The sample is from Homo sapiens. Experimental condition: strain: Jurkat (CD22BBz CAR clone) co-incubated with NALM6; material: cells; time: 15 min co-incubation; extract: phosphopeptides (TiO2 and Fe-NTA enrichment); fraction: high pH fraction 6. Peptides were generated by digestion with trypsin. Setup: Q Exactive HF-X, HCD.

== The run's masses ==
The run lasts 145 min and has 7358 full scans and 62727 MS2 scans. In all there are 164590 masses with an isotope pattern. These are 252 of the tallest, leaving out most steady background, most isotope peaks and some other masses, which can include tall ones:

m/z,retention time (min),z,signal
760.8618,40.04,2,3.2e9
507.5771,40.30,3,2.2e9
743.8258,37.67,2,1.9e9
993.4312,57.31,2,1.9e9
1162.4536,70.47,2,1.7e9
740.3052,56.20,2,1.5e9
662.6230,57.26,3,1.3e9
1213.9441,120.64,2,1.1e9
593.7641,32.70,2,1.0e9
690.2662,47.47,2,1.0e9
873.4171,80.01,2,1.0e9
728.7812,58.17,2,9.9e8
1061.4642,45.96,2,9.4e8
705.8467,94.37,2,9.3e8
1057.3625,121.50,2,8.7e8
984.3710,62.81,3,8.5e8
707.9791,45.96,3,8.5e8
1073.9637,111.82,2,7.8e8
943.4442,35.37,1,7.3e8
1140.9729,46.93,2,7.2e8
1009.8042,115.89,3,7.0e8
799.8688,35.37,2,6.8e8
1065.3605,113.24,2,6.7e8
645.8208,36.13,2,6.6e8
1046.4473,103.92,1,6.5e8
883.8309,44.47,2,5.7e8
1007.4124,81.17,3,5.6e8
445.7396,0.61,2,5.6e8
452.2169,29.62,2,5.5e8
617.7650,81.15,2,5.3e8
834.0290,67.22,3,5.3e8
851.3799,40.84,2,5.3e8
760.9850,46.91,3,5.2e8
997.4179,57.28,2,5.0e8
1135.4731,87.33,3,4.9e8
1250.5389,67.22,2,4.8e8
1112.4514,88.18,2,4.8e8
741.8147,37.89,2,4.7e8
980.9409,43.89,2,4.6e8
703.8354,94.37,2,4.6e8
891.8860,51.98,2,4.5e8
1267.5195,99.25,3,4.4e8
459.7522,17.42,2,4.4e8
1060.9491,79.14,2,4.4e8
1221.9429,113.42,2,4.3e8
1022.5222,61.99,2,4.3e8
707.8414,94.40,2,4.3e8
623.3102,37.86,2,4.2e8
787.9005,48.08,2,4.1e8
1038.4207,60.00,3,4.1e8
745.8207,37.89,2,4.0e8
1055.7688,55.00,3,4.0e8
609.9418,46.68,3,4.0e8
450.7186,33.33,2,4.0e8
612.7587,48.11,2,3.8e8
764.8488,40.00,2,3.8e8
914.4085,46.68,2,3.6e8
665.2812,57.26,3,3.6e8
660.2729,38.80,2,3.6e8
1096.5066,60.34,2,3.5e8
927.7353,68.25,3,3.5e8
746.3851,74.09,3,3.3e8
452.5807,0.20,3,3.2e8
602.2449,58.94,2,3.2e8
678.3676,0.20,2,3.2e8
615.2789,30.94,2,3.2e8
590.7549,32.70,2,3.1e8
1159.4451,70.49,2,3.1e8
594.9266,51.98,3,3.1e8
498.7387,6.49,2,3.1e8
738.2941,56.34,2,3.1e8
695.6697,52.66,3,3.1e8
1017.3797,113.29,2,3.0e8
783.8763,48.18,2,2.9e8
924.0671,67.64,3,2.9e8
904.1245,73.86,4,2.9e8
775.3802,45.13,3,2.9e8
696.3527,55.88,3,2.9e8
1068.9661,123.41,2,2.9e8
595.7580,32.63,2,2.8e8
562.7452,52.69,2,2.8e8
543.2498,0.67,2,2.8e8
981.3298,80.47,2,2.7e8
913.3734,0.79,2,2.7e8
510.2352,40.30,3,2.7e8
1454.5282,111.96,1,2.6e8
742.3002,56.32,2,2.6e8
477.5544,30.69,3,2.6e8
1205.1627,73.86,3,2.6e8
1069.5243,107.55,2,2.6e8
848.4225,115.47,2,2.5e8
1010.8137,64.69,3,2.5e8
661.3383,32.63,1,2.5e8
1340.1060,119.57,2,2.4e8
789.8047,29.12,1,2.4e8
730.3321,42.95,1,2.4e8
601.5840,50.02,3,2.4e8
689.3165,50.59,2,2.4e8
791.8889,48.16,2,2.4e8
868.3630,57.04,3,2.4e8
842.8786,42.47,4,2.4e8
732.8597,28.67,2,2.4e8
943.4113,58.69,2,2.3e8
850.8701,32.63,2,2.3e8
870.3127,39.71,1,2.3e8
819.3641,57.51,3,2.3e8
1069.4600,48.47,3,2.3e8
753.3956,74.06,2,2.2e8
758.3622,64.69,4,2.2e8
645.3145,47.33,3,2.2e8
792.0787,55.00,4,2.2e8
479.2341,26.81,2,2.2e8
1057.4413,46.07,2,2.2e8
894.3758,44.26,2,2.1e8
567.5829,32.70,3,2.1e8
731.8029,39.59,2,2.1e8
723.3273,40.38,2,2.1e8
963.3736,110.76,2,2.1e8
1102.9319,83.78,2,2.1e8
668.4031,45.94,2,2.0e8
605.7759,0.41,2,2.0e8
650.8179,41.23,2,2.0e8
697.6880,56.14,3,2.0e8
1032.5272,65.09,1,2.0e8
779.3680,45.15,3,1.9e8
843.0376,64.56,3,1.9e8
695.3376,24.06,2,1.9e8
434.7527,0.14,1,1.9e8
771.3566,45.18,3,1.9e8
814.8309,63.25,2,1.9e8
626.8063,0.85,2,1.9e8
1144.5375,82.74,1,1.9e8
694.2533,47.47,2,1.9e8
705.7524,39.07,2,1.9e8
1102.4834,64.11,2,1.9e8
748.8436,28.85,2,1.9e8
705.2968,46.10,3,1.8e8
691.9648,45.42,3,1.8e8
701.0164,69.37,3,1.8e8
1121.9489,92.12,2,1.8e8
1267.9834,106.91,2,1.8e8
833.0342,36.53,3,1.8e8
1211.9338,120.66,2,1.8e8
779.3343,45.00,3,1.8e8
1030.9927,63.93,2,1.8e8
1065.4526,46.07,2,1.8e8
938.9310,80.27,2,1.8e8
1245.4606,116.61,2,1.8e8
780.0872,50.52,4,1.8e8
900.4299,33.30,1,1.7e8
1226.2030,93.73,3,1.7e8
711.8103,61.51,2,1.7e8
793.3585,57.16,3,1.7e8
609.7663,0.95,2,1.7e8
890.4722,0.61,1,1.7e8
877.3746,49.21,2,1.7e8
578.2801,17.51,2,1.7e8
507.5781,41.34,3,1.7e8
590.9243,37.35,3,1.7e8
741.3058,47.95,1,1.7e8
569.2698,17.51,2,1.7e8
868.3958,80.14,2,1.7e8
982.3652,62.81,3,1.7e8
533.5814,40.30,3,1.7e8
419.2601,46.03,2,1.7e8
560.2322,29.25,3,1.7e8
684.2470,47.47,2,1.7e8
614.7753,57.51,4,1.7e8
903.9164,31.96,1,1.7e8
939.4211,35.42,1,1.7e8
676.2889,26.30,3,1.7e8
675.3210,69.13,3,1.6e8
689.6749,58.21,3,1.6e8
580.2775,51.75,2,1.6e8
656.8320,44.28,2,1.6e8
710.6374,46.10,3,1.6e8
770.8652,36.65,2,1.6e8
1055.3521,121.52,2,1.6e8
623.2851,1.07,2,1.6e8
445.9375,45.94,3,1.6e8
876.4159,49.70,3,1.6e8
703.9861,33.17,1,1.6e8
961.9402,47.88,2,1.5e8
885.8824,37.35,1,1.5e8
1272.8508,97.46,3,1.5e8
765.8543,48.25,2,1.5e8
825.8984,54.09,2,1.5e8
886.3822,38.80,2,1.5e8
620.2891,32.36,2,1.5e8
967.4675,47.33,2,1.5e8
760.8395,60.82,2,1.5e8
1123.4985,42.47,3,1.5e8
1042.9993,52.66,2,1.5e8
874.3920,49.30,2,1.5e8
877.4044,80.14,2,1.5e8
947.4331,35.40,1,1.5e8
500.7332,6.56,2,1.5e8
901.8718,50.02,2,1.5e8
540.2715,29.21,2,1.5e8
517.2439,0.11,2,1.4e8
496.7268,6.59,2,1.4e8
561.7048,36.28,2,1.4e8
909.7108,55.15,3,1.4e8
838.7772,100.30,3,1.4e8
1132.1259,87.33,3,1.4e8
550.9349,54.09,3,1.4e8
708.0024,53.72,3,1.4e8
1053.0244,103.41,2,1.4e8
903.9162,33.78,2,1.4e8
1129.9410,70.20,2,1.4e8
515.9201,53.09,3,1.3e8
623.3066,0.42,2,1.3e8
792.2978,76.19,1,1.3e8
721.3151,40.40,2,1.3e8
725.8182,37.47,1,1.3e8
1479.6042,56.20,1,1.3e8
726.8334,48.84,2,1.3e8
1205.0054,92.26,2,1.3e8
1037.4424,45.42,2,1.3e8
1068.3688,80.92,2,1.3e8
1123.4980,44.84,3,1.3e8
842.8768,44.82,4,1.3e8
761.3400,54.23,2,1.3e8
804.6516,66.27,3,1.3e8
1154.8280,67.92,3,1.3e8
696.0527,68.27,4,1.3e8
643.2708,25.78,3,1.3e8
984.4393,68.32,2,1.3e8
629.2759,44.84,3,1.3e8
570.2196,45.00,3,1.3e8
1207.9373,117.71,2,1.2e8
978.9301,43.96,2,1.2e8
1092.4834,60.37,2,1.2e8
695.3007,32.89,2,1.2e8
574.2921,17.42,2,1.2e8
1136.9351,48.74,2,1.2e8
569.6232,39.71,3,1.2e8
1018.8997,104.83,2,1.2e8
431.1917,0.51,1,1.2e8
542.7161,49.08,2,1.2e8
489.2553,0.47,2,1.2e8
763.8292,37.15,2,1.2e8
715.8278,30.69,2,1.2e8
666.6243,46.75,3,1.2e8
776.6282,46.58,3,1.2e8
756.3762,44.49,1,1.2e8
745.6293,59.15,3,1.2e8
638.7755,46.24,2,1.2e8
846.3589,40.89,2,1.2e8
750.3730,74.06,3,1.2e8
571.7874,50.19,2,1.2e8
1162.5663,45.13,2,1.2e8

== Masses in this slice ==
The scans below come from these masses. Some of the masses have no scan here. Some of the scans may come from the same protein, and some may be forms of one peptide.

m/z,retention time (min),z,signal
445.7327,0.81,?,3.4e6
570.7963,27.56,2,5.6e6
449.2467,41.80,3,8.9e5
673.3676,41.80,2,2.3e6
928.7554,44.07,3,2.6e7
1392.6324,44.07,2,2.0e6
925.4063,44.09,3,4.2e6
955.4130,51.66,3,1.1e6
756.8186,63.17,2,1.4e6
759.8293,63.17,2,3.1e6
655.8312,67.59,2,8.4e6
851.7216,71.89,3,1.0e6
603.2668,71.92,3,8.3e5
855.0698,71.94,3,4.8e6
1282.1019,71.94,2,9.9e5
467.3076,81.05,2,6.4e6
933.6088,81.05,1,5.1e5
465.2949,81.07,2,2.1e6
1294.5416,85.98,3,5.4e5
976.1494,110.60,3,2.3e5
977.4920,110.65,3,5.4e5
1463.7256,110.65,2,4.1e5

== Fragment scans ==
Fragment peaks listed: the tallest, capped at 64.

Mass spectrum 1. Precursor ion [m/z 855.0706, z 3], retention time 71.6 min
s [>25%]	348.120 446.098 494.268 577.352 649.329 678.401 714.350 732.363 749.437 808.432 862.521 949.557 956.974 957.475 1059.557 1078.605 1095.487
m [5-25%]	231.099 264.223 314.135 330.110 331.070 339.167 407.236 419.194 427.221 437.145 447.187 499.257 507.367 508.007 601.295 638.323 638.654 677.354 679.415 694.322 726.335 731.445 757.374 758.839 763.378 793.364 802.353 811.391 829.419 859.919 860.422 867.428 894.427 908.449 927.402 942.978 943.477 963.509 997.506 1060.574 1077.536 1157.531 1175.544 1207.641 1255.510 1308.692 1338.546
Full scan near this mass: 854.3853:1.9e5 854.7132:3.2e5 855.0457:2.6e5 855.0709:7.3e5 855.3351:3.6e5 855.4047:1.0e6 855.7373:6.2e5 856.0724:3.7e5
Peak assignments:
mz,ion
231.099,a(2)+
264.223,y(2)+
314.135,internal PSE
427.221,internal PSEI
499.257,b(9)-H3PO4++
577.352,y(5)+
649.329,b(5)+
678.401,y(6)+
694.322,b(12)-H3PO4++
732.363,b(6)-H3PO4+
749.437,y(7)+
758.839,b(13)-H3PO4++
802.353,b(14)-H3PO4++
829.419,b(7)-H3PO4+
862.521,y(8)+
867.428,y(16)++
894.427,b(16)-H3PO4++
927.402,b(7)+
949.557,y(9)+
997.506,b(9)-H3PO4+
1078.605,y(10)+
1095.487,b(9)+
1157.531,b(10)-H3PO4+
1207.641,y(11)+
1255.510,b(10)+
1308.692,y(12)+
1338.546,b(11)-H2O+
Peptide call: EER(+6)IDT(ph)PPAC(cam)TEESIATPSEIK(+4) (99%)
Source protein: Pre-mRNA cleavage complex 2 protein Pcf11 (PCF11, O94913)

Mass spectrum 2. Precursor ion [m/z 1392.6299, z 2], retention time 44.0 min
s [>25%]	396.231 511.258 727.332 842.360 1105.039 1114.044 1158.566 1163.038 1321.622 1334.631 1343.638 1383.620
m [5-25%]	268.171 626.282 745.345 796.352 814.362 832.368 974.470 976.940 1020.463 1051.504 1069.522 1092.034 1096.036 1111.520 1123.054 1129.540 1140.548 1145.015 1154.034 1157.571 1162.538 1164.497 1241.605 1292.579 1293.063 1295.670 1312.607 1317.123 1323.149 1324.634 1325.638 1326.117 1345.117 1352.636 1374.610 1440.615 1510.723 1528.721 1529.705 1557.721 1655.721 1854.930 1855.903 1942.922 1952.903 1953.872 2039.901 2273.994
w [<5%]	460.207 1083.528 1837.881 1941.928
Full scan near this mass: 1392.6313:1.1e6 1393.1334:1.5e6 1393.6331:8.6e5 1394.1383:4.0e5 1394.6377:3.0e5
Peak assignments:
mz,ion
268.171,y(2)+
396.231,y(3)+
460.207,b(5)+
511.258,y(4)+
626.282,y(5)+
727.332,y(6)+
745.345,b(8)+
814.362,b(9)-H2O+
832.368,b(9)+
842.360,y(7)+
974.470,y(8)+
976.940,y(17)++
1020.463,y(18)++
1111.520,b(12)-H2O+
1114.044,y(21)-H3PO4++
1129.540,b(12)+
1140.548,y(10)-H2O+
1154.034,y(21)-H2O++
1158.566,y(10)+
1163.038,y(21)++
1241.605,y(11)-H3PO4+
1292.579,y(24)++
1343.638,parent-H3PO4++
1383.620,parent-H2O++
1440.615,y(12)+
1528.721,b(16)-H3PO4+
1557.721,y(14)-H3PO4+
1655.721,y(14)+
1854.930,y(17)-H3PO4+
1941.928,y(18)-H3PO4+
1942.922,b(19)+
1952.903,y(17)+
2039.901,y(18)+
2273.994,b(22)+
Peptide call: LSSGDPSTSPSLSQTT(ph)PSK(+4)DTDDQSR(+6) (95%)
Source protein: Protein phosphatase EYA3 (EYA3, Q99504)

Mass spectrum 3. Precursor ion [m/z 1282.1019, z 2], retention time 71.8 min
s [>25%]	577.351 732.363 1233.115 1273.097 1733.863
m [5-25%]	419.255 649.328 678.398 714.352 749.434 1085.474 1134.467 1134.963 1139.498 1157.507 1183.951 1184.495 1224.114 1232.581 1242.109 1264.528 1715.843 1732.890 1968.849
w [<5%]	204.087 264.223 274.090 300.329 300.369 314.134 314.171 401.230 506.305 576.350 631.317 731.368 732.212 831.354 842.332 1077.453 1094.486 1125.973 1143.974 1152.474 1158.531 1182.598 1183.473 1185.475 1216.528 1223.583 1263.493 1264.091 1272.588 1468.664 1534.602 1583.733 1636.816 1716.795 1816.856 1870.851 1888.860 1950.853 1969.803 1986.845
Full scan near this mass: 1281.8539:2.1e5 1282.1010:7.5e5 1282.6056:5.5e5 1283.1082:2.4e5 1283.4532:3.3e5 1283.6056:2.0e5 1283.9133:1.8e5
Same neutral mass as scan 1, at another charge and at about the same time. Recurring here: that scan's b(5)+, y(2)+, y(5)+, y(6)+ and y(7)+.
Peak assignments:
mz,ion
264.223,y(2)+
314.134,internal PSE
577.351,y(5)+
631.317,b(5)-H2O+
649.328,b(5)+
678.398,y(6)+
732.363,b(6)-H3PO4+
749.434,y(7)+
842.332,b(14)-H2O++
1233.115,parent-H3PO4++
1273.097,parent-H2O++
1636.816,y(15)+
1715.843,y(16)-H2O+
1716.795,b(15)-H3PO4+
1733.863,y(16)+
1888.860,b(17)-H3PO4+
1968.849,b(17)-H2O+
1969.803,b(17)-NH3+
1986.845,b(17)+
Peptide call: EER(+6)IDT(ph)PPAC(cam)TEESIATPSEIK(+4) (90%)
Source protein: Pre-mRNA cleavage complex 2 protein Pcf11 (PCF11, O94913)

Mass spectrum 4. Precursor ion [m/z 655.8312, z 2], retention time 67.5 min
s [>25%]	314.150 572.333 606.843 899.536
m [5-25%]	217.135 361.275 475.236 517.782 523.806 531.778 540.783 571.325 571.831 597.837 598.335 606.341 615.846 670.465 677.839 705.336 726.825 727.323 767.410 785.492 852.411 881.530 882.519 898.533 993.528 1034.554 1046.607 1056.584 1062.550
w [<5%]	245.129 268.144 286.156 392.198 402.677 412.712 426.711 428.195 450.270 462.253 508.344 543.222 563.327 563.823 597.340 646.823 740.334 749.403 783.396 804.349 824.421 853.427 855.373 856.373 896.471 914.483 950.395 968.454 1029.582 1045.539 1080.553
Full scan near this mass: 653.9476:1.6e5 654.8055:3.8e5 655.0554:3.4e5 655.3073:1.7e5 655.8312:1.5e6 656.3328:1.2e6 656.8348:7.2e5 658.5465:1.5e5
Peak assignments:
mz,ion
217.135,internal PF-CO
245.129,internal PF
314.150,b(3)-H3PO4+
361.275,y(3)+
392.198,internal NDR(+6)
426.711,b(7)-H3PO4++
428.195,b(4)-H3PO4+
450.270,y(7)++
475.236,b(8)-H3PO4++
508.344,y(4)+
523.806,y(8)++
531.778,b(9)-H3PO4++
543.222,b(5)-H3PO4+
563.327,y(9)-H2O++
563.823,y(9)-NH3++
572.333,y(9)++
606.843,parent-H3PO4++
646.823,parent-H2O++
670.465,y(5)+
705.336,b(6)-H3PO4+
785.492,y(6)+
852.411,b(7)-H3PO4+
881.530,y(7)-H2O+
899.536,y(7)+
950.395,b(7)+
1029.582,y(8)-NH3+
1046.607,y(8)+
1062.550,b(9)-H3PO4+
Peptide call: S(ph)PFNDR(+6)FPLK(+4) (99%)
Source protein: Pre-mRNA cleavage complex 2 protein Pcf11 (PCF11, O94913)

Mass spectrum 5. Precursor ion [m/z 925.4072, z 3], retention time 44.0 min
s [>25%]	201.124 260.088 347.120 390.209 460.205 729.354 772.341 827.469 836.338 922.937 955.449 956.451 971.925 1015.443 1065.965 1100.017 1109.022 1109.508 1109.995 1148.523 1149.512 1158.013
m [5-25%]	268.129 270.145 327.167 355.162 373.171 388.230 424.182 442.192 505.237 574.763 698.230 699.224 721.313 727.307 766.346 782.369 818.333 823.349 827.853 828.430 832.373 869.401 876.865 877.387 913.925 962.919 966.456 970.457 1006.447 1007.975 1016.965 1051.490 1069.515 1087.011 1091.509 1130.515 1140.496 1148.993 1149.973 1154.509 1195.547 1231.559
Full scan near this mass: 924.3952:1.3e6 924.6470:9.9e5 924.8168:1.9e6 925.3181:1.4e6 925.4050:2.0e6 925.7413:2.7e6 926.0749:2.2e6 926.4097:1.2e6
Relative to scan 2, the neutral mass is about 10.05 Da lighter. The peaks in common include scan 2's b(5)+ and b(9)+. Moved by the same mass, divided by the ion's charge: scan 2's y(10)+ to 1148.523, y(17)++ to 971.925, y(18)++ to 1015.443, y(21)++ to 1158.013.
Peak assignments:
mz,ion
201.124,b(2)+
260.088,internal SGD
270.145,b(3)-H2O+
327.167,b(4)-H2O+
347.120,internal SSGD
373.171,internal PSTS
390.209,y(3)+
442.192,b(5)-H2O+
460.205,b(5)+
505.237,y(4)+
574.763,y(10)++
721.313,y(6)+
818.333,y(7)-H2O+
832.373,b(9)+
836.338,y(7)+
922.937,y(17)-H3PO4++
962.919,y(17)-H2O++
966.456,y(18)-H3PO4++
971.925,y(17)++
1015.443,y(18)++
1065.965,y(19)++
1109.022,y(21)-H3PO4++
1130.515,y(10)-H2O+
1148.523,y(10)+
1148.993,y(21)-H2O++
1158.013,y(21)++
1231.559,y(11)-H3PO4+
Peptide call: LSSGDPSTSPSLSQTT(ph)PSKDTDDQSR (80%); or LSSGDPSTSPSLS(ph)QTTPSKDTDDQSR (5%)
Positional isomers that this scan does not fully resolve.
Source protein: Protein phosphatase EYA3 (EYA3, Q99504)

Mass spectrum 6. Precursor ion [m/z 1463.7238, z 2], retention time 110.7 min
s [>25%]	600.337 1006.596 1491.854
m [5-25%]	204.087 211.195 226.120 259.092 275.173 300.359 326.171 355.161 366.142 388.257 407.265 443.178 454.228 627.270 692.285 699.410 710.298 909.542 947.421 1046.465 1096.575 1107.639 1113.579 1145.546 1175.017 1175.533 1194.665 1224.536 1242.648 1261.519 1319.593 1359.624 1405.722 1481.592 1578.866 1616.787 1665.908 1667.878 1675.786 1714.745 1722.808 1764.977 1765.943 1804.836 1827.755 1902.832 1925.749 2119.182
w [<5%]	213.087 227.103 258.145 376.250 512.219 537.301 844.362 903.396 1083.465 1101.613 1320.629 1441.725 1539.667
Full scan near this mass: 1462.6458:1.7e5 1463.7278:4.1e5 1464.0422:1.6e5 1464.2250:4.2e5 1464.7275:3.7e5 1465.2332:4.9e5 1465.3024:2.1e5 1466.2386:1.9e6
Peak assignments:
mz,ion
213.087,internal PD
227.103,internal PE
258.145,y(2)-NH3+
259.092,internal EE
275.173,y(2)+
326.171,internal PDI
388.257,y(3)+
407.265,internal PPIV
443.178,b(4)+
454.228,internal PDIQ
600.337,y(5)+
627.270,b(6)+
699.410,y(6)+
710.298,b(7)-H3PO4+
909.542,y(8)+
1006.596,y(9)+
1101.613,y(22)-H3PO4++
1107.639,y(10)+
1194.665,y(11)+
1242.648,y(24)++
1261.519,b(12)+
1491.854,y(14)+
1578.866,y(15)+
1665.908,y(16)+
1714.745,b(17)-H2O+
1764.977,y(17)+
1902.832,b(19)-H2O+
2119.182,y(21)+
Peptide call: SPEEPST(ph)PGTVVSSPSISTPPIVPDIQK (90%); or SPEEPS(ph)TPGTVVSSPSISTPPIVPDIQK (5%)
Positional isomers that this scan does not fully resolve.
Source protein: Pre-mRNA cleavage complex 2 protein Pcf11 (PCF11, O94913)

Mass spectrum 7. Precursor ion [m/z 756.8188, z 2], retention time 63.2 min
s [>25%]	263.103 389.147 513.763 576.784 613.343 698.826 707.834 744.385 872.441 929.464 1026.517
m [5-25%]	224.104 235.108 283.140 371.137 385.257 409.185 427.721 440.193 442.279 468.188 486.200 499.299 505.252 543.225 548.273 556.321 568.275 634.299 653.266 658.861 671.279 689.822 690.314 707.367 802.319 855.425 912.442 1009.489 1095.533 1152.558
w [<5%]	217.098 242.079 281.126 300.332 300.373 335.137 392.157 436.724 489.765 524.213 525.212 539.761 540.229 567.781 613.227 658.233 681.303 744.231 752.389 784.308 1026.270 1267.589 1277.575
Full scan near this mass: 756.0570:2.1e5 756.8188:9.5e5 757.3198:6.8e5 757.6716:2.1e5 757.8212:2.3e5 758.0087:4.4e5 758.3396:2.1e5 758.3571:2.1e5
Peak assignments:
mz,ion
235.108,a(2)+
263.103,b(2)+
283.140,internal PGQ
385.257,y(3)+
389.147,b(4)-H3PO4+
436.724,y(9)++
442.279,y(4)+
486.200,b(5)-H3PO4+
499.299,y(5)+
505.252,y(11)-NH3++
513.763,y(11)++
543.225,b(6)-H3PO4+
548.273,y(12)-H3PO4++
556.321,y(6)+
576.784,y(13)-H3PO4++
613.343,y(7)+
634.299,y(14)-H3PO4++
671.279,b(7)-H3PO4+
707.834,parent-H3PO4++
744.385,y(8)+
802.319,b(8)-H3PO4+
872.441,y(9)+
912.442,y(10)-NH3+
929.464,y(10)+
1009.489,y(11)-NH3+
1026.517,y(11)+
1095.533,y(12)-H3PO4+
1152.558,y(13)-H3PO4+
1267.589,y(14)-H3PO4+
Peptide call: FDGS(ph)PGQMGGGGPLR (99%)
Source protein: Pre-mRNA cleavage complex 2 protein Pcf11 (PCF11, O94913)

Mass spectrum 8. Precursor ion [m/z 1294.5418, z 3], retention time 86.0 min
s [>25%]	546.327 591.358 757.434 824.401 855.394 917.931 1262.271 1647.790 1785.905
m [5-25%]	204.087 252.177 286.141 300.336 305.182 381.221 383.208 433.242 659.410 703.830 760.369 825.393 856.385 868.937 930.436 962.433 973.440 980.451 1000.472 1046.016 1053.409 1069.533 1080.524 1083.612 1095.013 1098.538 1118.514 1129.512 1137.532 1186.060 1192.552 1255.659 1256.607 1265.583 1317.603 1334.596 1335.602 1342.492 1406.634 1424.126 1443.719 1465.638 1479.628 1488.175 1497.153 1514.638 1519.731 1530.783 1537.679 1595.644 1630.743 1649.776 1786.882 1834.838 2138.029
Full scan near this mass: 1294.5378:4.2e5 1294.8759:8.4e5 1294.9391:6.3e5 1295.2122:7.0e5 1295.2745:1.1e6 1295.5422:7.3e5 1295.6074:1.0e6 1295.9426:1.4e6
Peak assignments:
mz,ion
252.177,y(2)+
286.141,b(3)+
381.221,y(3)+
591.358,y(5)+
757.434,y(7)-H3PO4+
855.394,y(7)+
868.937,y(17)-H3PO4++
917.931,y(17)++
973.440,y(18)-NH3++
1046.016,y(20)-H3PO4++
1053.409,b(10)+
1080.524,y(10)-H2O+
1095.013,y(20)++
1098.538,y(10)+
1129.512,y(21)-H3PO4++
1186.060,y(22)-H3PO4++
1342.492,b(13)+
1488.175,y(28)-H3PO4++
1595.644,b(16)-H3PO4+
1834.838,y(17)+
Peptide call: VADSSSFDEDSSDALS(ph)PEQPASHESQGSVPS(ph)PLEAR(+6) (90%)
Source protein: Myocardin-related transcription factor A (MRTFA, Q969V6)

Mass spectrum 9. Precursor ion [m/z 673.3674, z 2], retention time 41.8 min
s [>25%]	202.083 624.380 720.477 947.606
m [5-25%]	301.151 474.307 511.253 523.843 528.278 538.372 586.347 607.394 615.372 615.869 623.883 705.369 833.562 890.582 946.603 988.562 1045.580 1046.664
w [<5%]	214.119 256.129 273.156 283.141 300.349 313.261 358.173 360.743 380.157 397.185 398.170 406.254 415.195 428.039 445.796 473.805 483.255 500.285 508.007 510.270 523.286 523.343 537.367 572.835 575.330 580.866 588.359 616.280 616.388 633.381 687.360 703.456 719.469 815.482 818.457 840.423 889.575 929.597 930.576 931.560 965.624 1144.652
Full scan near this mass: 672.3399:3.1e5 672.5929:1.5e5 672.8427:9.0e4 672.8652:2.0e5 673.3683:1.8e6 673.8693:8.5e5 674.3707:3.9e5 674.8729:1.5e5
Peak assignments:
mz,ion
202.083,b(2)+
214.119,internal NV
273.156,a(3)+
283.141,b(3)-H2O+
301.151,b(3)+
313.261,y(2)+
358.173,b(4)+
360.743,y(6)-H3PO4++
397.185,b(5)-H2O+
398.170,b(5)-NH3+
415.195,b(5)+
445.796,y(8)-H3PO4++
474.307,y(9)-H3PO4++
500.285,a(6)+
510.270,b(6)-H2O+
511.253,b(6)-NH3+
523.843,y(10)-H3PO4++
528.278,b(6)+
538.372,y(4)+
572.835,y(10)++
580.866,y(11)-H3PO4++
607.394,y(5)-H3PO4+
624.380,parent-H3PO4++
687.360,y(5)-H2O+
705.369,y(5)+
720.477,y(6)-H3PO4+
818.457,y(6)+
833.562,y(7)-H3PO4+
890.582,y(8)-H3PO4+
947.606,y(9)-H3PO4+
988.562,y(8)+
1045.580,y(9)+
1046.664,y(10)-H3PO4+
1144.652,y(10)+
Peptide call: SNVGGLLS(ph)PQR(+6)K(+4) (99%)
Source protein: Protein phosphatase EYA3 (EYA3, Q99504)

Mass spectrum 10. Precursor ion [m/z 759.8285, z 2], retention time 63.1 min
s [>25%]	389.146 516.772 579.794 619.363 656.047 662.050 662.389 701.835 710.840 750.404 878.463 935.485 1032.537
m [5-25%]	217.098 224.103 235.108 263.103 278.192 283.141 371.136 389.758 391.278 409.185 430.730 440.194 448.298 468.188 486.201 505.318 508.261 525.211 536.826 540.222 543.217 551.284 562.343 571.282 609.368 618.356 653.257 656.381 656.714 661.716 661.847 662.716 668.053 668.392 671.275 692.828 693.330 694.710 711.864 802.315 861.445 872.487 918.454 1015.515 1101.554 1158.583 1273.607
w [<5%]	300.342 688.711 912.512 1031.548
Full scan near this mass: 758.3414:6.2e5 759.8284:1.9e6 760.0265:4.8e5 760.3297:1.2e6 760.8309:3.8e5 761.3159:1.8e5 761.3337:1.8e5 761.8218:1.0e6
Relative to scan 7, this peptide measures about 6.02 Da heavier. Recurring here: that scan's b(2)+. Shifted by that mass: scan 7's y(3)+ to 391.278, y(4)+ to 448.298, y(5)+ to 505.318, y(6)+ to 562.343, y(7)+ to 619.363.
Peak assignments:
mz,ion
235.108,a(2)+
263.103,b(2)+
283.141,internal PGQ
389.146,b(4)-H3PO4+
391.278,y(3)+
448.298,y(4)+
486.201,b(5)-H3PO4+
505.318,y(5)+
508.261,y(11)-NH3++
516.772,y(11)++
543.217,b(6)-H3PO4+
551.284,y(12)-H3PO4++
562.343,y(6)+
579.794,y(13)-H3PO4++
619.363,y(7)+
671.275,b(7)-H3PO4+
710.840,parent-H3PO4++
750.404,y(8)+
802.315,b(8)-H3PO4+
878.463,y(9)+
918.454,y(10)-NH3+
935.485,y(10)+
1015.515,y(11)-NH3+
1032.537,y(11)+
1101.554,y(12)-H3PO4+
1158.583,y(13)-H3PO4+
1273.607,y(14)-H3PO4+
Peptide call: FDGS(ph)PGQMGGGGPLR(+6) (99%)
Source protein: Pre-mRNA cleavage complex 2 protein Pcf11 (PCF11, O94913)

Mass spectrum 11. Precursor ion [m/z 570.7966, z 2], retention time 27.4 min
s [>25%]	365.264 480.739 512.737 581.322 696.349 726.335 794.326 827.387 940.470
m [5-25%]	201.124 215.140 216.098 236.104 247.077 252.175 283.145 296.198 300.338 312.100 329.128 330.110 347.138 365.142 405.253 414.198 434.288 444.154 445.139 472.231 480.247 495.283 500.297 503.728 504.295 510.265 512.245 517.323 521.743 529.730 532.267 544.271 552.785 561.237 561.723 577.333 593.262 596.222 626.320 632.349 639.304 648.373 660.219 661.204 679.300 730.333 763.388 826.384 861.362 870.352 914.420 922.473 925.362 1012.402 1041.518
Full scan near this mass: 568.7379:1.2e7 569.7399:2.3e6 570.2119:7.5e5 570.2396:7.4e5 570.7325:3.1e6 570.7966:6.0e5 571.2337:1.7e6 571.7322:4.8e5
Peak assignments:
mz,ion
201.124,b(2)+
252.175,y(2)+
296.198,b(3)-H2O+
414.198,y(7)++
510.265,y(4)+
639.304,y(5)+
726.335,y(6)+
827.387,y(7)+
940.470,y(8)+
1041.518,y(9)+
Peptide call: VTLTSEEEAR(+6) (99%)
Source protein: L-lactate dehydrogenase A chain (LDHA, P00338)

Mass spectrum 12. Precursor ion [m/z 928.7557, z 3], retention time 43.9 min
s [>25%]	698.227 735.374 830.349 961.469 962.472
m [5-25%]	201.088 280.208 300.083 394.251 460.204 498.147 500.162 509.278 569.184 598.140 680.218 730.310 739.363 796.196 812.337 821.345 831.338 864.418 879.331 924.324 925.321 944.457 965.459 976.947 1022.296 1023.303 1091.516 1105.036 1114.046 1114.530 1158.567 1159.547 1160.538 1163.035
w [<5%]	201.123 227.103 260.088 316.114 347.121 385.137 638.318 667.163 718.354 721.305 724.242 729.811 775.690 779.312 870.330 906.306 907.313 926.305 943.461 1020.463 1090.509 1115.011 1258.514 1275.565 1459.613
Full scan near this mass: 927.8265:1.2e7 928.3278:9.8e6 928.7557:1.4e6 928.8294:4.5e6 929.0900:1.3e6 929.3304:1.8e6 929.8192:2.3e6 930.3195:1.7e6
Peak assignments:
mz,ion
201.123,b(2)+
460.204,b(5)+
976.947,y(17)++
1020.463,y(18)++
1114.046,y(21)-H3PO4++
1158.567,y(10)+
1163.035,y(21)++
Peptide call: LSSGDPSTSPSLSQTT(ph)PSK(+4)DTDDQSR(+6) (40%); or LSSGDPSTSPSLSQT(ph)TPSK(+4)DTDDQSR(+6) (10%); or LSSGDPSTSPSLS(ph)QTTPSK(+4)DTDDQSR(+6) (5%)
Positional isomers that this scan does not fully resolve.
Source protein: Protein phosphatase EYA3 (EYA3, Q99504), if the peptide is right

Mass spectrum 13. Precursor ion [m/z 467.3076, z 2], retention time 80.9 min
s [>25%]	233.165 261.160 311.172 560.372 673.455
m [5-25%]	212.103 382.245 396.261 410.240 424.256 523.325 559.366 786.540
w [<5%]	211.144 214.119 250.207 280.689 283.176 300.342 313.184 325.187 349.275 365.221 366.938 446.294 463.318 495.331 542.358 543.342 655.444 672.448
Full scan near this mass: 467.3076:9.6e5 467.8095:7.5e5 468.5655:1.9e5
Peak assignments:
mz,ion
211.144,internal IP
212.103,internal PN
214.119,internal NV
233.165,a(2)+
250.207,y(2)+
261.160,b(2)+
280.689,y(5)++
311.172,internal PNV
325.187,internal IPN
349.275,y(3)+
410.240,internal PNVV
424.256,internal IPNV
446.294,y(4)-NH3+
463.318,y(4)+
543.342,y(5)-NH3+
560.372,y(5)+
673.455,y(6)+
786.540,y(7)+
Peptide call: FIIPNVVK(+4) (99%)
Source protein: L-lactate dehydrogenase A chain (LDHA, P00338)

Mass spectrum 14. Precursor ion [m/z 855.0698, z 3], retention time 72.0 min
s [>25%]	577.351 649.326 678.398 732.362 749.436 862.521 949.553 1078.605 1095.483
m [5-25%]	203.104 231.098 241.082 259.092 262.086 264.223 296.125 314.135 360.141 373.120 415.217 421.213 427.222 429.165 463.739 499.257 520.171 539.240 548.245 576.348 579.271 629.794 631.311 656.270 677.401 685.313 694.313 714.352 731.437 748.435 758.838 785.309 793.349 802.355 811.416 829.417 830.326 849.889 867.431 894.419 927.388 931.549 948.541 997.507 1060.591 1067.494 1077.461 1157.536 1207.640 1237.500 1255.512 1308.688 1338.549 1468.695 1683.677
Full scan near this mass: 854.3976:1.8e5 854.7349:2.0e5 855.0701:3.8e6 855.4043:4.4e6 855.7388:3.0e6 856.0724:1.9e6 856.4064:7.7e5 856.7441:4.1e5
The same neutral mass as scan 3, at another charge and at about the same time. Shared peaks include that scan's b(5)+, y(2)+, y(5)+, y(6)+ and y(7)+.
Peak assignments:
mz,ion
231.098,a(2)+
241.082,b(2)-H2O+
259.092,b(2)+
262.086,internal C(cam)T
264.223,y(2)+
296.125,internal PSE-H2O
314.135,internal PSE
360.141,internal TEE
415.217,b(7)-H3PO4++
421.213,b(3)+
427.222,internal PSEI
463.739,b(8)-H3PO4++
499.257,b(9)-H3PO4++
520.171,internal C(cam)TEE
539.240,b(9)-H2O++
548.245,b(9)++
577.351,y(5)+
579.271,b(10)-H3PO4++
629.794,b(11)-H3PO4++
631.311,b(5)-H2O+
649.326,b(5)+
656.270,internal PPAC(cam)TE
678.398,y(6)+
694.313,b(12)-H3PO4++
732.362,b(6)-H3PO4+
749.436,y(7)+
758.838,b(13)-H3PO4++
802.355,b(14)-H3PO4++
829.417,b(7)-H3PO4+
862.521,y(8)+
867.431,y(16)++
894.419,b(16)-H3PO4++
927.388,b(7)+
931.549,y(9)-H2O+
949.553,y(9)+
997.507,b(9)-H3PO4+
1060.591,y(10)-H2O+
1067.494,a(9)+
1077.461,b(9)-H2O+
1078.605,y(10)+
1095.483,b(9)+
1157.536,b(10)-H3PO4+
1207.640,y(11)+
1237.500,b(10)-H2O+
1255.512,b(10)+
1308.688,y(12)+
1338.549,b(11)-H2O+
1683.677,b(14)-H2O+
Peptide call: EER(+6)IDT(ph)PPAC(cam)TEESIATPSEIK(+4) (99%)
Source protein: Pre-mRNA cleavage complex 2 protein Pcf11 (PCF11, O94913)

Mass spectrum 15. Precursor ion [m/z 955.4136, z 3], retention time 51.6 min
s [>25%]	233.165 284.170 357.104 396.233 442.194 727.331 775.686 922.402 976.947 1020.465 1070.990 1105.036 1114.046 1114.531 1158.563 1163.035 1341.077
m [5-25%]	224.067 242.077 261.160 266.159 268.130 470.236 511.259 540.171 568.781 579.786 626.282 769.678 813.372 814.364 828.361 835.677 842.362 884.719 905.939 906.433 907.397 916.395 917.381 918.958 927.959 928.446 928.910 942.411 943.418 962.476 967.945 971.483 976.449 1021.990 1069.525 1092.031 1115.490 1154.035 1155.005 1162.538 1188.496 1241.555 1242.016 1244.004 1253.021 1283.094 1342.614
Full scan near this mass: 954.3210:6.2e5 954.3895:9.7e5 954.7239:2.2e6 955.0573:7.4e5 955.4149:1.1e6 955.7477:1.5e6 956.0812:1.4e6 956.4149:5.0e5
Peak assignments:
mz,ion
396.233,y(3)+
442.194,b(5)-H3PO4+
511.259,y(4)+
540.171,b(5)+
579.786,y(10)++
626.282,y(5)+
727.331,y(6)+
814.364,b(9)-H3PO4+
828.361,y(14)++
842.362,y(7)+
927.959,y(17)-H3PO4++
967.945,y(17)-H2O++
971.483,y(18)-H3PO4++
976.947,y(17)++
1020.465,y(18)++
1021.990,y(19)-H3PO4++
1070.990,y(19)++
1114.046,y(21)-H3PO4++
1154.035,y(21)-H2O++
1158.563,y(10)+
1163.035,y(21)++
Peptide call: LS(ph)SGDPSTSPSLSQTT(ph)PSK(+4)DTDDQSR(+6) (20%); or LS(ph)SGDPSTSPSLS(ph)QTTPSK(+4)DTDDQSR(+6) (20%); or LSS(ph)GDPSTSPSLSQTT(ph)PSK(+4)DTDDQSR(+6) (15%); or LSS(ph)GDPSTSPSLS(ph)QTTPSK(+4)DTDDQSR(+6) (15%)
Positional isomers that this scan does not fully resolve.
Source protein: Protein phosphatase EYA3 (EYA3, Q99504), if the peptide is right

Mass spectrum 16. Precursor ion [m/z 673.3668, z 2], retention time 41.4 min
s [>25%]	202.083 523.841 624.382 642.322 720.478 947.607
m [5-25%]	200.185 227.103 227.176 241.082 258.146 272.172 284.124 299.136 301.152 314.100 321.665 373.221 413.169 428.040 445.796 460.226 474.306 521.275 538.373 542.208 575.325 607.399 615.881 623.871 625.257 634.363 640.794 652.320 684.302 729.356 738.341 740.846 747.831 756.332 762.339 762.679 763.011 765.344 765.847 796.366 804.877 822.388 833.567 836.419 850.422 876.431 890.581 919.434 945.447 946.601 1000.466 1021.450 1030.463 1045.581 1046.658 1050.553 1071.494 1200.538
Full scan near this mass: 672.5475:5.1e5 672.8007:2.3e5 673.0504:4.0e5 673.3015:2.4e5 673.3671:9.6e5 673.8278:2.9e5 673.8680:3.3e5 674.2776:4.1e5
The same precursor as scan 9 and at about the same time. Shared peaks include that scan's b(2)+, b(3)+, y(4)+ and y(9)+.
Peak assignments:
mz,ion
202.083,b(2)+
227.176,internal LL
284.124,b(3)-NH3+
301.152,b(3)+
445.796,y(8)-H3PO4++
474.306,y(9)-H3PO4++
523.841,y(10)-H3PO4++
538.373,y(4)+
607.399,y(5)-H3PO4+
624.382,parent-H3PO4++
720.478,y(6)-H3PO4+
833.567,y(7)-H3PO4+
890.581,y(8)-H3PO4+
947.607,y(9)-H3PO4+
1045.581,y(9)+
1046.658,y(10)-H3PO4+
Peptide call: SNVGGLLS(ph)PQR(+6)K(+4) (99%)
Source protein: Protein phosphatase EYA3 (EYA3, Q99504)

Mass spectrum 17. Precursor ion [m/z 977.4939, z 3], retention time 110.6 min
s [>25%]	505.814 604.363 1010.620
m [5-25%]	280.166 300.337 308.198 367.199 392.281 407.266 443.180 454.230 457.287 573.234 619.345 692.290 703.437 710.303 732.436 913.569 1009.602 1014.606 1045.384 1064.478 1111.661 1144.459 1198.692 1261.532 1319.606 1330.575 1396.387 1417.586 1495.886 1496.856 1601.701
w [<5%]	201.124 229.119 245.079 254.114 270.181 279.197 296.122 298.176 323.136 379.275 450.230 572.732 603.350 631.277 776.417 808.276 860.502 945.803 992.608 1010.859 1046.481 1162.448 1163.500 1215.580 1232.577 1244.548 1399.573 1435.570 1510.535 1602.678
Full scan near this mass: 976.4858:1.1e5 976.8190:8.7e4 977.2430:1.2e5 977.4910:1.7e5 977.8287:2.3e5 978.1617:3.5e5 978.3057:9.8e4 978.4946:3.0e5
Compared with scan 6, the neutral mass is about 4.03 Da heavier. The peaks in common include scan 6's b(4)+ and b(12)+. Shifted by that mass: that scan's y(2)+ to 279.197, y(3)+ to 392.281, y(5)+ to 604.363, y(6)+ to 703.437, y(8)+ to 913.569.
Peak assignments:
mz,ion
201.124,internal TV
229.119,internal DI
279.197,y(2)+
280.166,internal PSI-H2O
296.122,b(3)-H2O+
298.176,internal PSI
308.198,internal PPI
392.281,y(3)+
407.266,internal PPIV
443.180,b(4)+
454.230,internal PDIQ
457.287,y(8)++
505.814,y(9)++
604.363,y(5)+
619.345,internal PPIVPD
703.437,y(6)+
710.303,b(7)-H3PO4+
808.276,b(7)+
913.569,y(8)+
992.608,y(9)-H2O+
1010.620,y(9)+
1045.384,b(10)-H2O+
1064.478,b(11)-H3PO4+
1111.661,y(10)+
1144.459,b(11)-H2O+
1162.448,b(11)+
1198.692,y(11)+
1261.532,b(12)+
1330.575,b(13)-H2O+
1417.586,b(14)-H2O+
1495.886,y(14)+
1601.701,b(16)-H2O+
Peptide call: SPEEPST(ph)PGTVVSSPSISTPPIVPDIQK(+4) (50%); or SPEEPS(ph)TPGTVVSSPSISTPPIVPDIQK(+4) (35%)
Positional isomers that this scan does not fully resolve.
Source protein: Pre-mRNA cleavage complex 2 protein Pcf11 (PCF11, O94913)

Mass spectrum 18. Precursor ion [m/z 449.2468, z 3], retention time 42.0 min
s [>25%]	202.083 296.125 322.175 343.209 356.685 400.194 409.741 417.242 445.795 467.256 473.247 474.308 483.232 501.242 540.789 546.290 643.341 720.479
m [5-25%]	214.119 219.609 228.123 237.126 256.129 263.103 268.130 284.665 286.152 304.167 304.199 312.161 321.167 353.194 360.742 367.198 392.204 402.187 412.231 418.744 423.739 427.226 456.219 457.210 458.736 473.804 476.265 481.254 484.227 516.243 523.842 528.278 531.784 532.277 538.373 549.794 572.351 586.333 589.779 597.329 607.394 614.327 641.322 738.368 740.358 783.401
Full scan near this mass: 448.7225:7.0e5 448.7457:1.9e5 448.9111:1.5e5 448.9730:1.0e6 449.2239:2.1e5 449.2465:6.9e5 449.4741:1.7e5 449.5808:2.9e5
The same neutral mass as scan 9, at another charge and at about the same time. Recurring here: scan 9's b(2)+, b(6)+ and y(4)+.
Peak assignments:
mz,ion
202.083,b(2)+
214.119,internal VGG
304.199,y(5)-H3PO4++
353.194,y(5)++
360.742,y(6)-H3PO4++
445.795,y(8)-H3PO4++
474.308,y(9)-H3PO4++
523.842,y(10)-H3PO4++
528.278,b(6)+
538.373,y(4)+
589.779,b(11)-NH3++
607.394,y(5)-H3PO4+
720.479,y(6)-H3PO4+
Peptide call: SNVGGLLS(ph)PQR(+6)K(+4) (99%)
Source protein: Protein phosphatase EYA3 (EYA3, Q99504)

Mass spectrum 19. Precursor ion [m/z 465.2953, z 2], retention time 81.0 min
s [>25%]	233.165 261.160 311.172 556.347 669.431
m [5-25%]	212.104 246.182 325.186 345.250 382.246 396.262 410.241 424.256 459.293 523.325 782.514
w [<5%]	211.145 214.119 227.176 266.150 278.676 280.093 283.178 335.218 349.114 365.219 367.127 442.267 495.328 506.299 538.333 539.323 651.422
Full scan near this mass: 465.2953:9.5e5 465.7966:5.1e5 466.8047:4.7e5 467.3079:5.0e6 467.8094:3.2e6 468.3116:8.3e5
Relative to scan 13, this peptide measures about 4.02 Da lighter. The peaks in common include scan 13's b(2)+. Shifted by that mass, divided by the ion's charge: scan 13's y(2)+ to 246.182, y(3)+ to 345.250, y(4)+ to 459.293, y(5)+ to 556.347, y(5)++ to 278.676.
Peak assignments:
mz,ion
211.145,internal IP
212.104,internal PN
214.119,internal NV
227.176,internal II
233.165,a(2)+
246.182,y(2)+
261.160,b(2)+
278.676,y(5)++
311.172,internal PNV
325.186,internal IPN
335.218,y(6)++
345.250,y(3)+
410.241,internal PNVV
424.256,internal IPNV
442.267,y(4)-NH3+
459.293,y(4)+
539.323,y(5)-NH3+
556.347,y(5)+
669.431,y(6)+
782.514,y(7)+
Peptide call: FIIPNVVK (99%)
Source protein: L-lactate dehydrogenase A chain (LDHA, P00338)

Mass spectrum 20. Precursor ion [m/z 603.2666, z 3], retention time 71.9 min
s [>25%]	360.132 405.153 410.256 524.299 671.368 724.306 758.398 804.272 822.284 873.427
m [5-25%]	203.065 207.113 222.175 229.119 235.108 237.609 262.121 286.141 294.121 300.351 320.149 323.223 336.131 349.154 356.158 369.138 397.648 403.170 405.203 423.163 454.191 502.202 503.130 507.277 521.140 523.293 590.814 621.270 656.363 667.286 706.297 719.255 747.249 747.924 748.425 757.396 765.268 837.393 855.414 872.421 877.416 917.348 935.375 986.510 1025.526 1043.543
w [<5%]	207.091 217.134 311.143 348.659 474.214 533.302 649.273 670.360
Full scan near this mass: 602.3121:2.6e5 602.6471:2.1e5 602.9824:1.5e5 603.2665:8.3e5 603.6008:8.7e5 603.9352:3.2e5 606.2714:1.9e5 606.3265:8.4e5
Peak assignments:
mz,ion
203.065,internal DS
207.113,internal SF-CO
222.175,y(2)+
229.119,internal LD
235.108,internal SF
262.121,internal FN
286.141,internal GLD
323.223,y(3)+
336.131,b(3)-H2O+
349.154,internal SFN
410.256,y(4)+
423.163,b(4)-H3PO4+
503.130,b(4)-H2O+
507.277,y(5)-NH3+
521.140,b(4)+
524.299,y(5)+
667.286,b(6)-H3PO4+
671.368,y(6)+
724.306,b(7)-H3PO4+
747.249,b(6)-H2O+
758.398,y(7)+
765.268,b(6)+
804.272,b(7)-H2O+
822.284,b(7)+
837.393,b(8)-H3PO4+
855.414,y(8)-H2O+
873.427,y(8)+
935.375,b(8)+
986.510,y(9)+
1025.526,y(10)-H2O+
1043.543,y(10)+
Peptide call: ESHS(ph)PFGLDSFNSTAK(+4) (60%); or ES(ph)HSPFGLDSFNSTAK(+4) (40%)
Positional isomers that this scan does not fully resolve.
Source protein: Lysine-specific demethylase 3B (KDM3B, Q7LBC6)

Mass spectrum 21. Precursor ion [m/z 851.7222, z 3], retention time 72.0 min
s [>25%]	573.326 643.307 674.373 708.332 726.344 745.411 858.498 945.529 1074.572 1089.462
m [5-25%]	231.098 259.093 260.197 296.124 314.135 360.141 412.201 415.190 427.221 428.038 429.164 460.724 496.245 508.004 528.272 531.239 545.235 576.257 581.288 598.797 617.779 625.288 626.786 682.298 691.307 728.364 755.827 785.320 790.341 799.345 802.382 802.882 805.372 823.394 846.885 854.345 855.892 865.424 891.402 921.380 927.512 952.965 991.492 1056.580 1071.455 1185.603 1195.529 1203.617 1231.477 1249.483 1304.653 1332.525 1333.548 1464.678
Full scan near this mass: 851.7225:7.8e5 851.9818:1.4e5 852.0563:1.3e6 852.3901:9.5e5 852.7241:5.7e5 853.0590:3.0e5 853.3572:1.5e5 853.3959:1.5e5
Peak assignments:
mz,ion
231.098,a(2)+
259.093,b(2)+
260.197,y(2)+
296.124,internal PSE-H2O
314.135,internal PSE
360.141,internal TEE
412.201,b(7)-H3PO4++
415.190,b(3)+
427.221,internal PSEI
460.724,b(8)-H3PO4++
496.245,b(9)-H3PO4++
528.272,b(4)+
545.235,b(9)++
573.326,y(5)+
576.257,b(10)-H3PO4++
625.288,b(5)-H2O+
626.786,b(11)-H3PO4++
643.307,b(5)+
674.373,y(6)+
691.307,b(12)-H3PO4++
726.344,b(6)-H3PO4+
745.411,y(7)+
755.827,b(13)-H3PO4++
799.345,b(14)-H3PO4++
823.394,b(7)-H3PO4+
855.892,b(15)-H3PO4++
858.498,y(8)+
865.424,y(16)++
891.402,b(16)-H3PO4++
921.380,b(7)+
927.512,y(9)-H2O+
945.529,y(9)+
991.492,b(9)-H3PO4+
1071.455,b(9)-H2O+
1074.572,y(10)+
1089.462,b(9)+
1185.603,y(11)-H2O+
1195.529,b(21)-NH3++
1203.617,y(11)+
1231.477,b(10)-H2O+
1249.483,b(10)+
1304.653,y(12)+
1332.525,b(11)-H2O+
1464.678,y(13)+
Peptide call: EERIDT(ph)PPAC(cam)TEESIATPSEIK (99%)
Source protein: Pre-mRNA cleavage complex 2 protein Pcf11 (PCF11, O94913)

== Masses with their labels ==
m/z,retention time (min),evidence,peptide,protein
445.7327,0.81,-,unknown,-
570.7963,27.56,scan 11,VTLTSEEEAR(+6),LDHA
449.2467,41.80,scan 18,SNVGGLLS(ph)PQR(+6)K(+4),EYA3
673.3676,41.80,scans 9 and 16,SNVGGLLS(ph)PQR(+6)K(+4),EYA3
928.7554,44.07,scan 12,LSSGDPSTSPSLSQTT(ph)PSK(+4)DTDDQSR(+6) (only a guess),"EYA3, if the peptide is right"
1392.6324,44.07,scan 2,LSSGDPSTSPSLSQTT(ph)PSK(+4)DTDDQSR(+6),EYA3
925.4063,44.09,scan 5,LSSGDPSTSPSLSQTT(ph)PSKDTDDQSR (site uncertain),EYA3
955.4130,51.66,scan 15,LS(ph)SGDPSTSPSLSQTT(ph)PSK(+4)DTDDQSR(+6) (only a guess),"EYA3, if the peptide is right"
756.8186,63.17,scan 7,FDGS(ph)PGQMGGGGPLR,PCF11
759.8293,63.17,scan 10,FDGS(ph)PGQMGGGGPLR(+6),PCF11
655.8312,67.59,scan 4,S(ph)PFNDR(+6)FPLK(+4),PCF11
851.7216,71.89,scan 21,EERIDT(ph)PPAC(cam)TEESIATPSEIK,PCF11
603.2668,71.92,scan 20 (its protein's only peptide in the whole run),ESHS(ph)PFGLDSFNSTAK(+4) (site uncertain),KDM3B (rests on one peptide)
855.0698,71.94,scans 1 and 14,EER(+6)IDT(ph)PPAC(cam)TEESIATPSEIK(+4),PCF11
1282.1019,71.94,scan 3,EER(+6)IDT(ph)PPAC(cam)TEESIATPSEIK(+4),PCF11
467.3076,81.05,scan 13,FIIPNVVK(+4),LDHA
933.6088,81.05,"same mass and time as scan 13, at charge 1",FIIPNVVK(+4),LDHA
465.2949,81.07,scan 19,FIIPNVVK,LDHA
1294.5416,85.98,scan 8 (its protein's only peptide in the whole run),VADSSSFDEDSSDALS(ph)PEQPASHESQGSVPS(ph)PLEAR(+6),MRTFA (rests on one peptide)
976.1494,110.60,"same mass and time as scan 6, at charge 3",SPEEPST(ph)PGTVVSSPSISTPPIVPDIQK (site uncertain),PCF11
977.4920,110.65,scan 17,SPEEPST(ph)PGTVVSSPSISTPPIVPDIQK(+4) (site uncertain),PCF11
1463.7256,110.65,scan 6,SPEEPST(ph)PGTVVSSPSISTPPIVPDIQK (site uncertain),PCF11

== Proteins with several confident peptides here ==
- Scans 1, 3, 4, 6, 7, 10, 14, 17 and 21: 4 peptides of Pre-mRNA cleavage complex 2 protein Pcf11 (PCF11, O94913). These scans cover residues 169-196, 705-714, 791-805 and 1525-1546 of its 1555 residues.
- Scans 2, 5, 9, 16 and 18: 2 peptides of Protein phosphatase EYA3 (EYA3, Q99504). These scans cover residues 254-279 and 431-442 of its 573 residues. Scans 12 and 15 may belong here too.
- Scans 11, 13 and 19: 2 peptides of L-lactate dehydrogenase A chain (LDHA, P00338). These scans cover residues 119-126 and 306-315 of its 332 residues.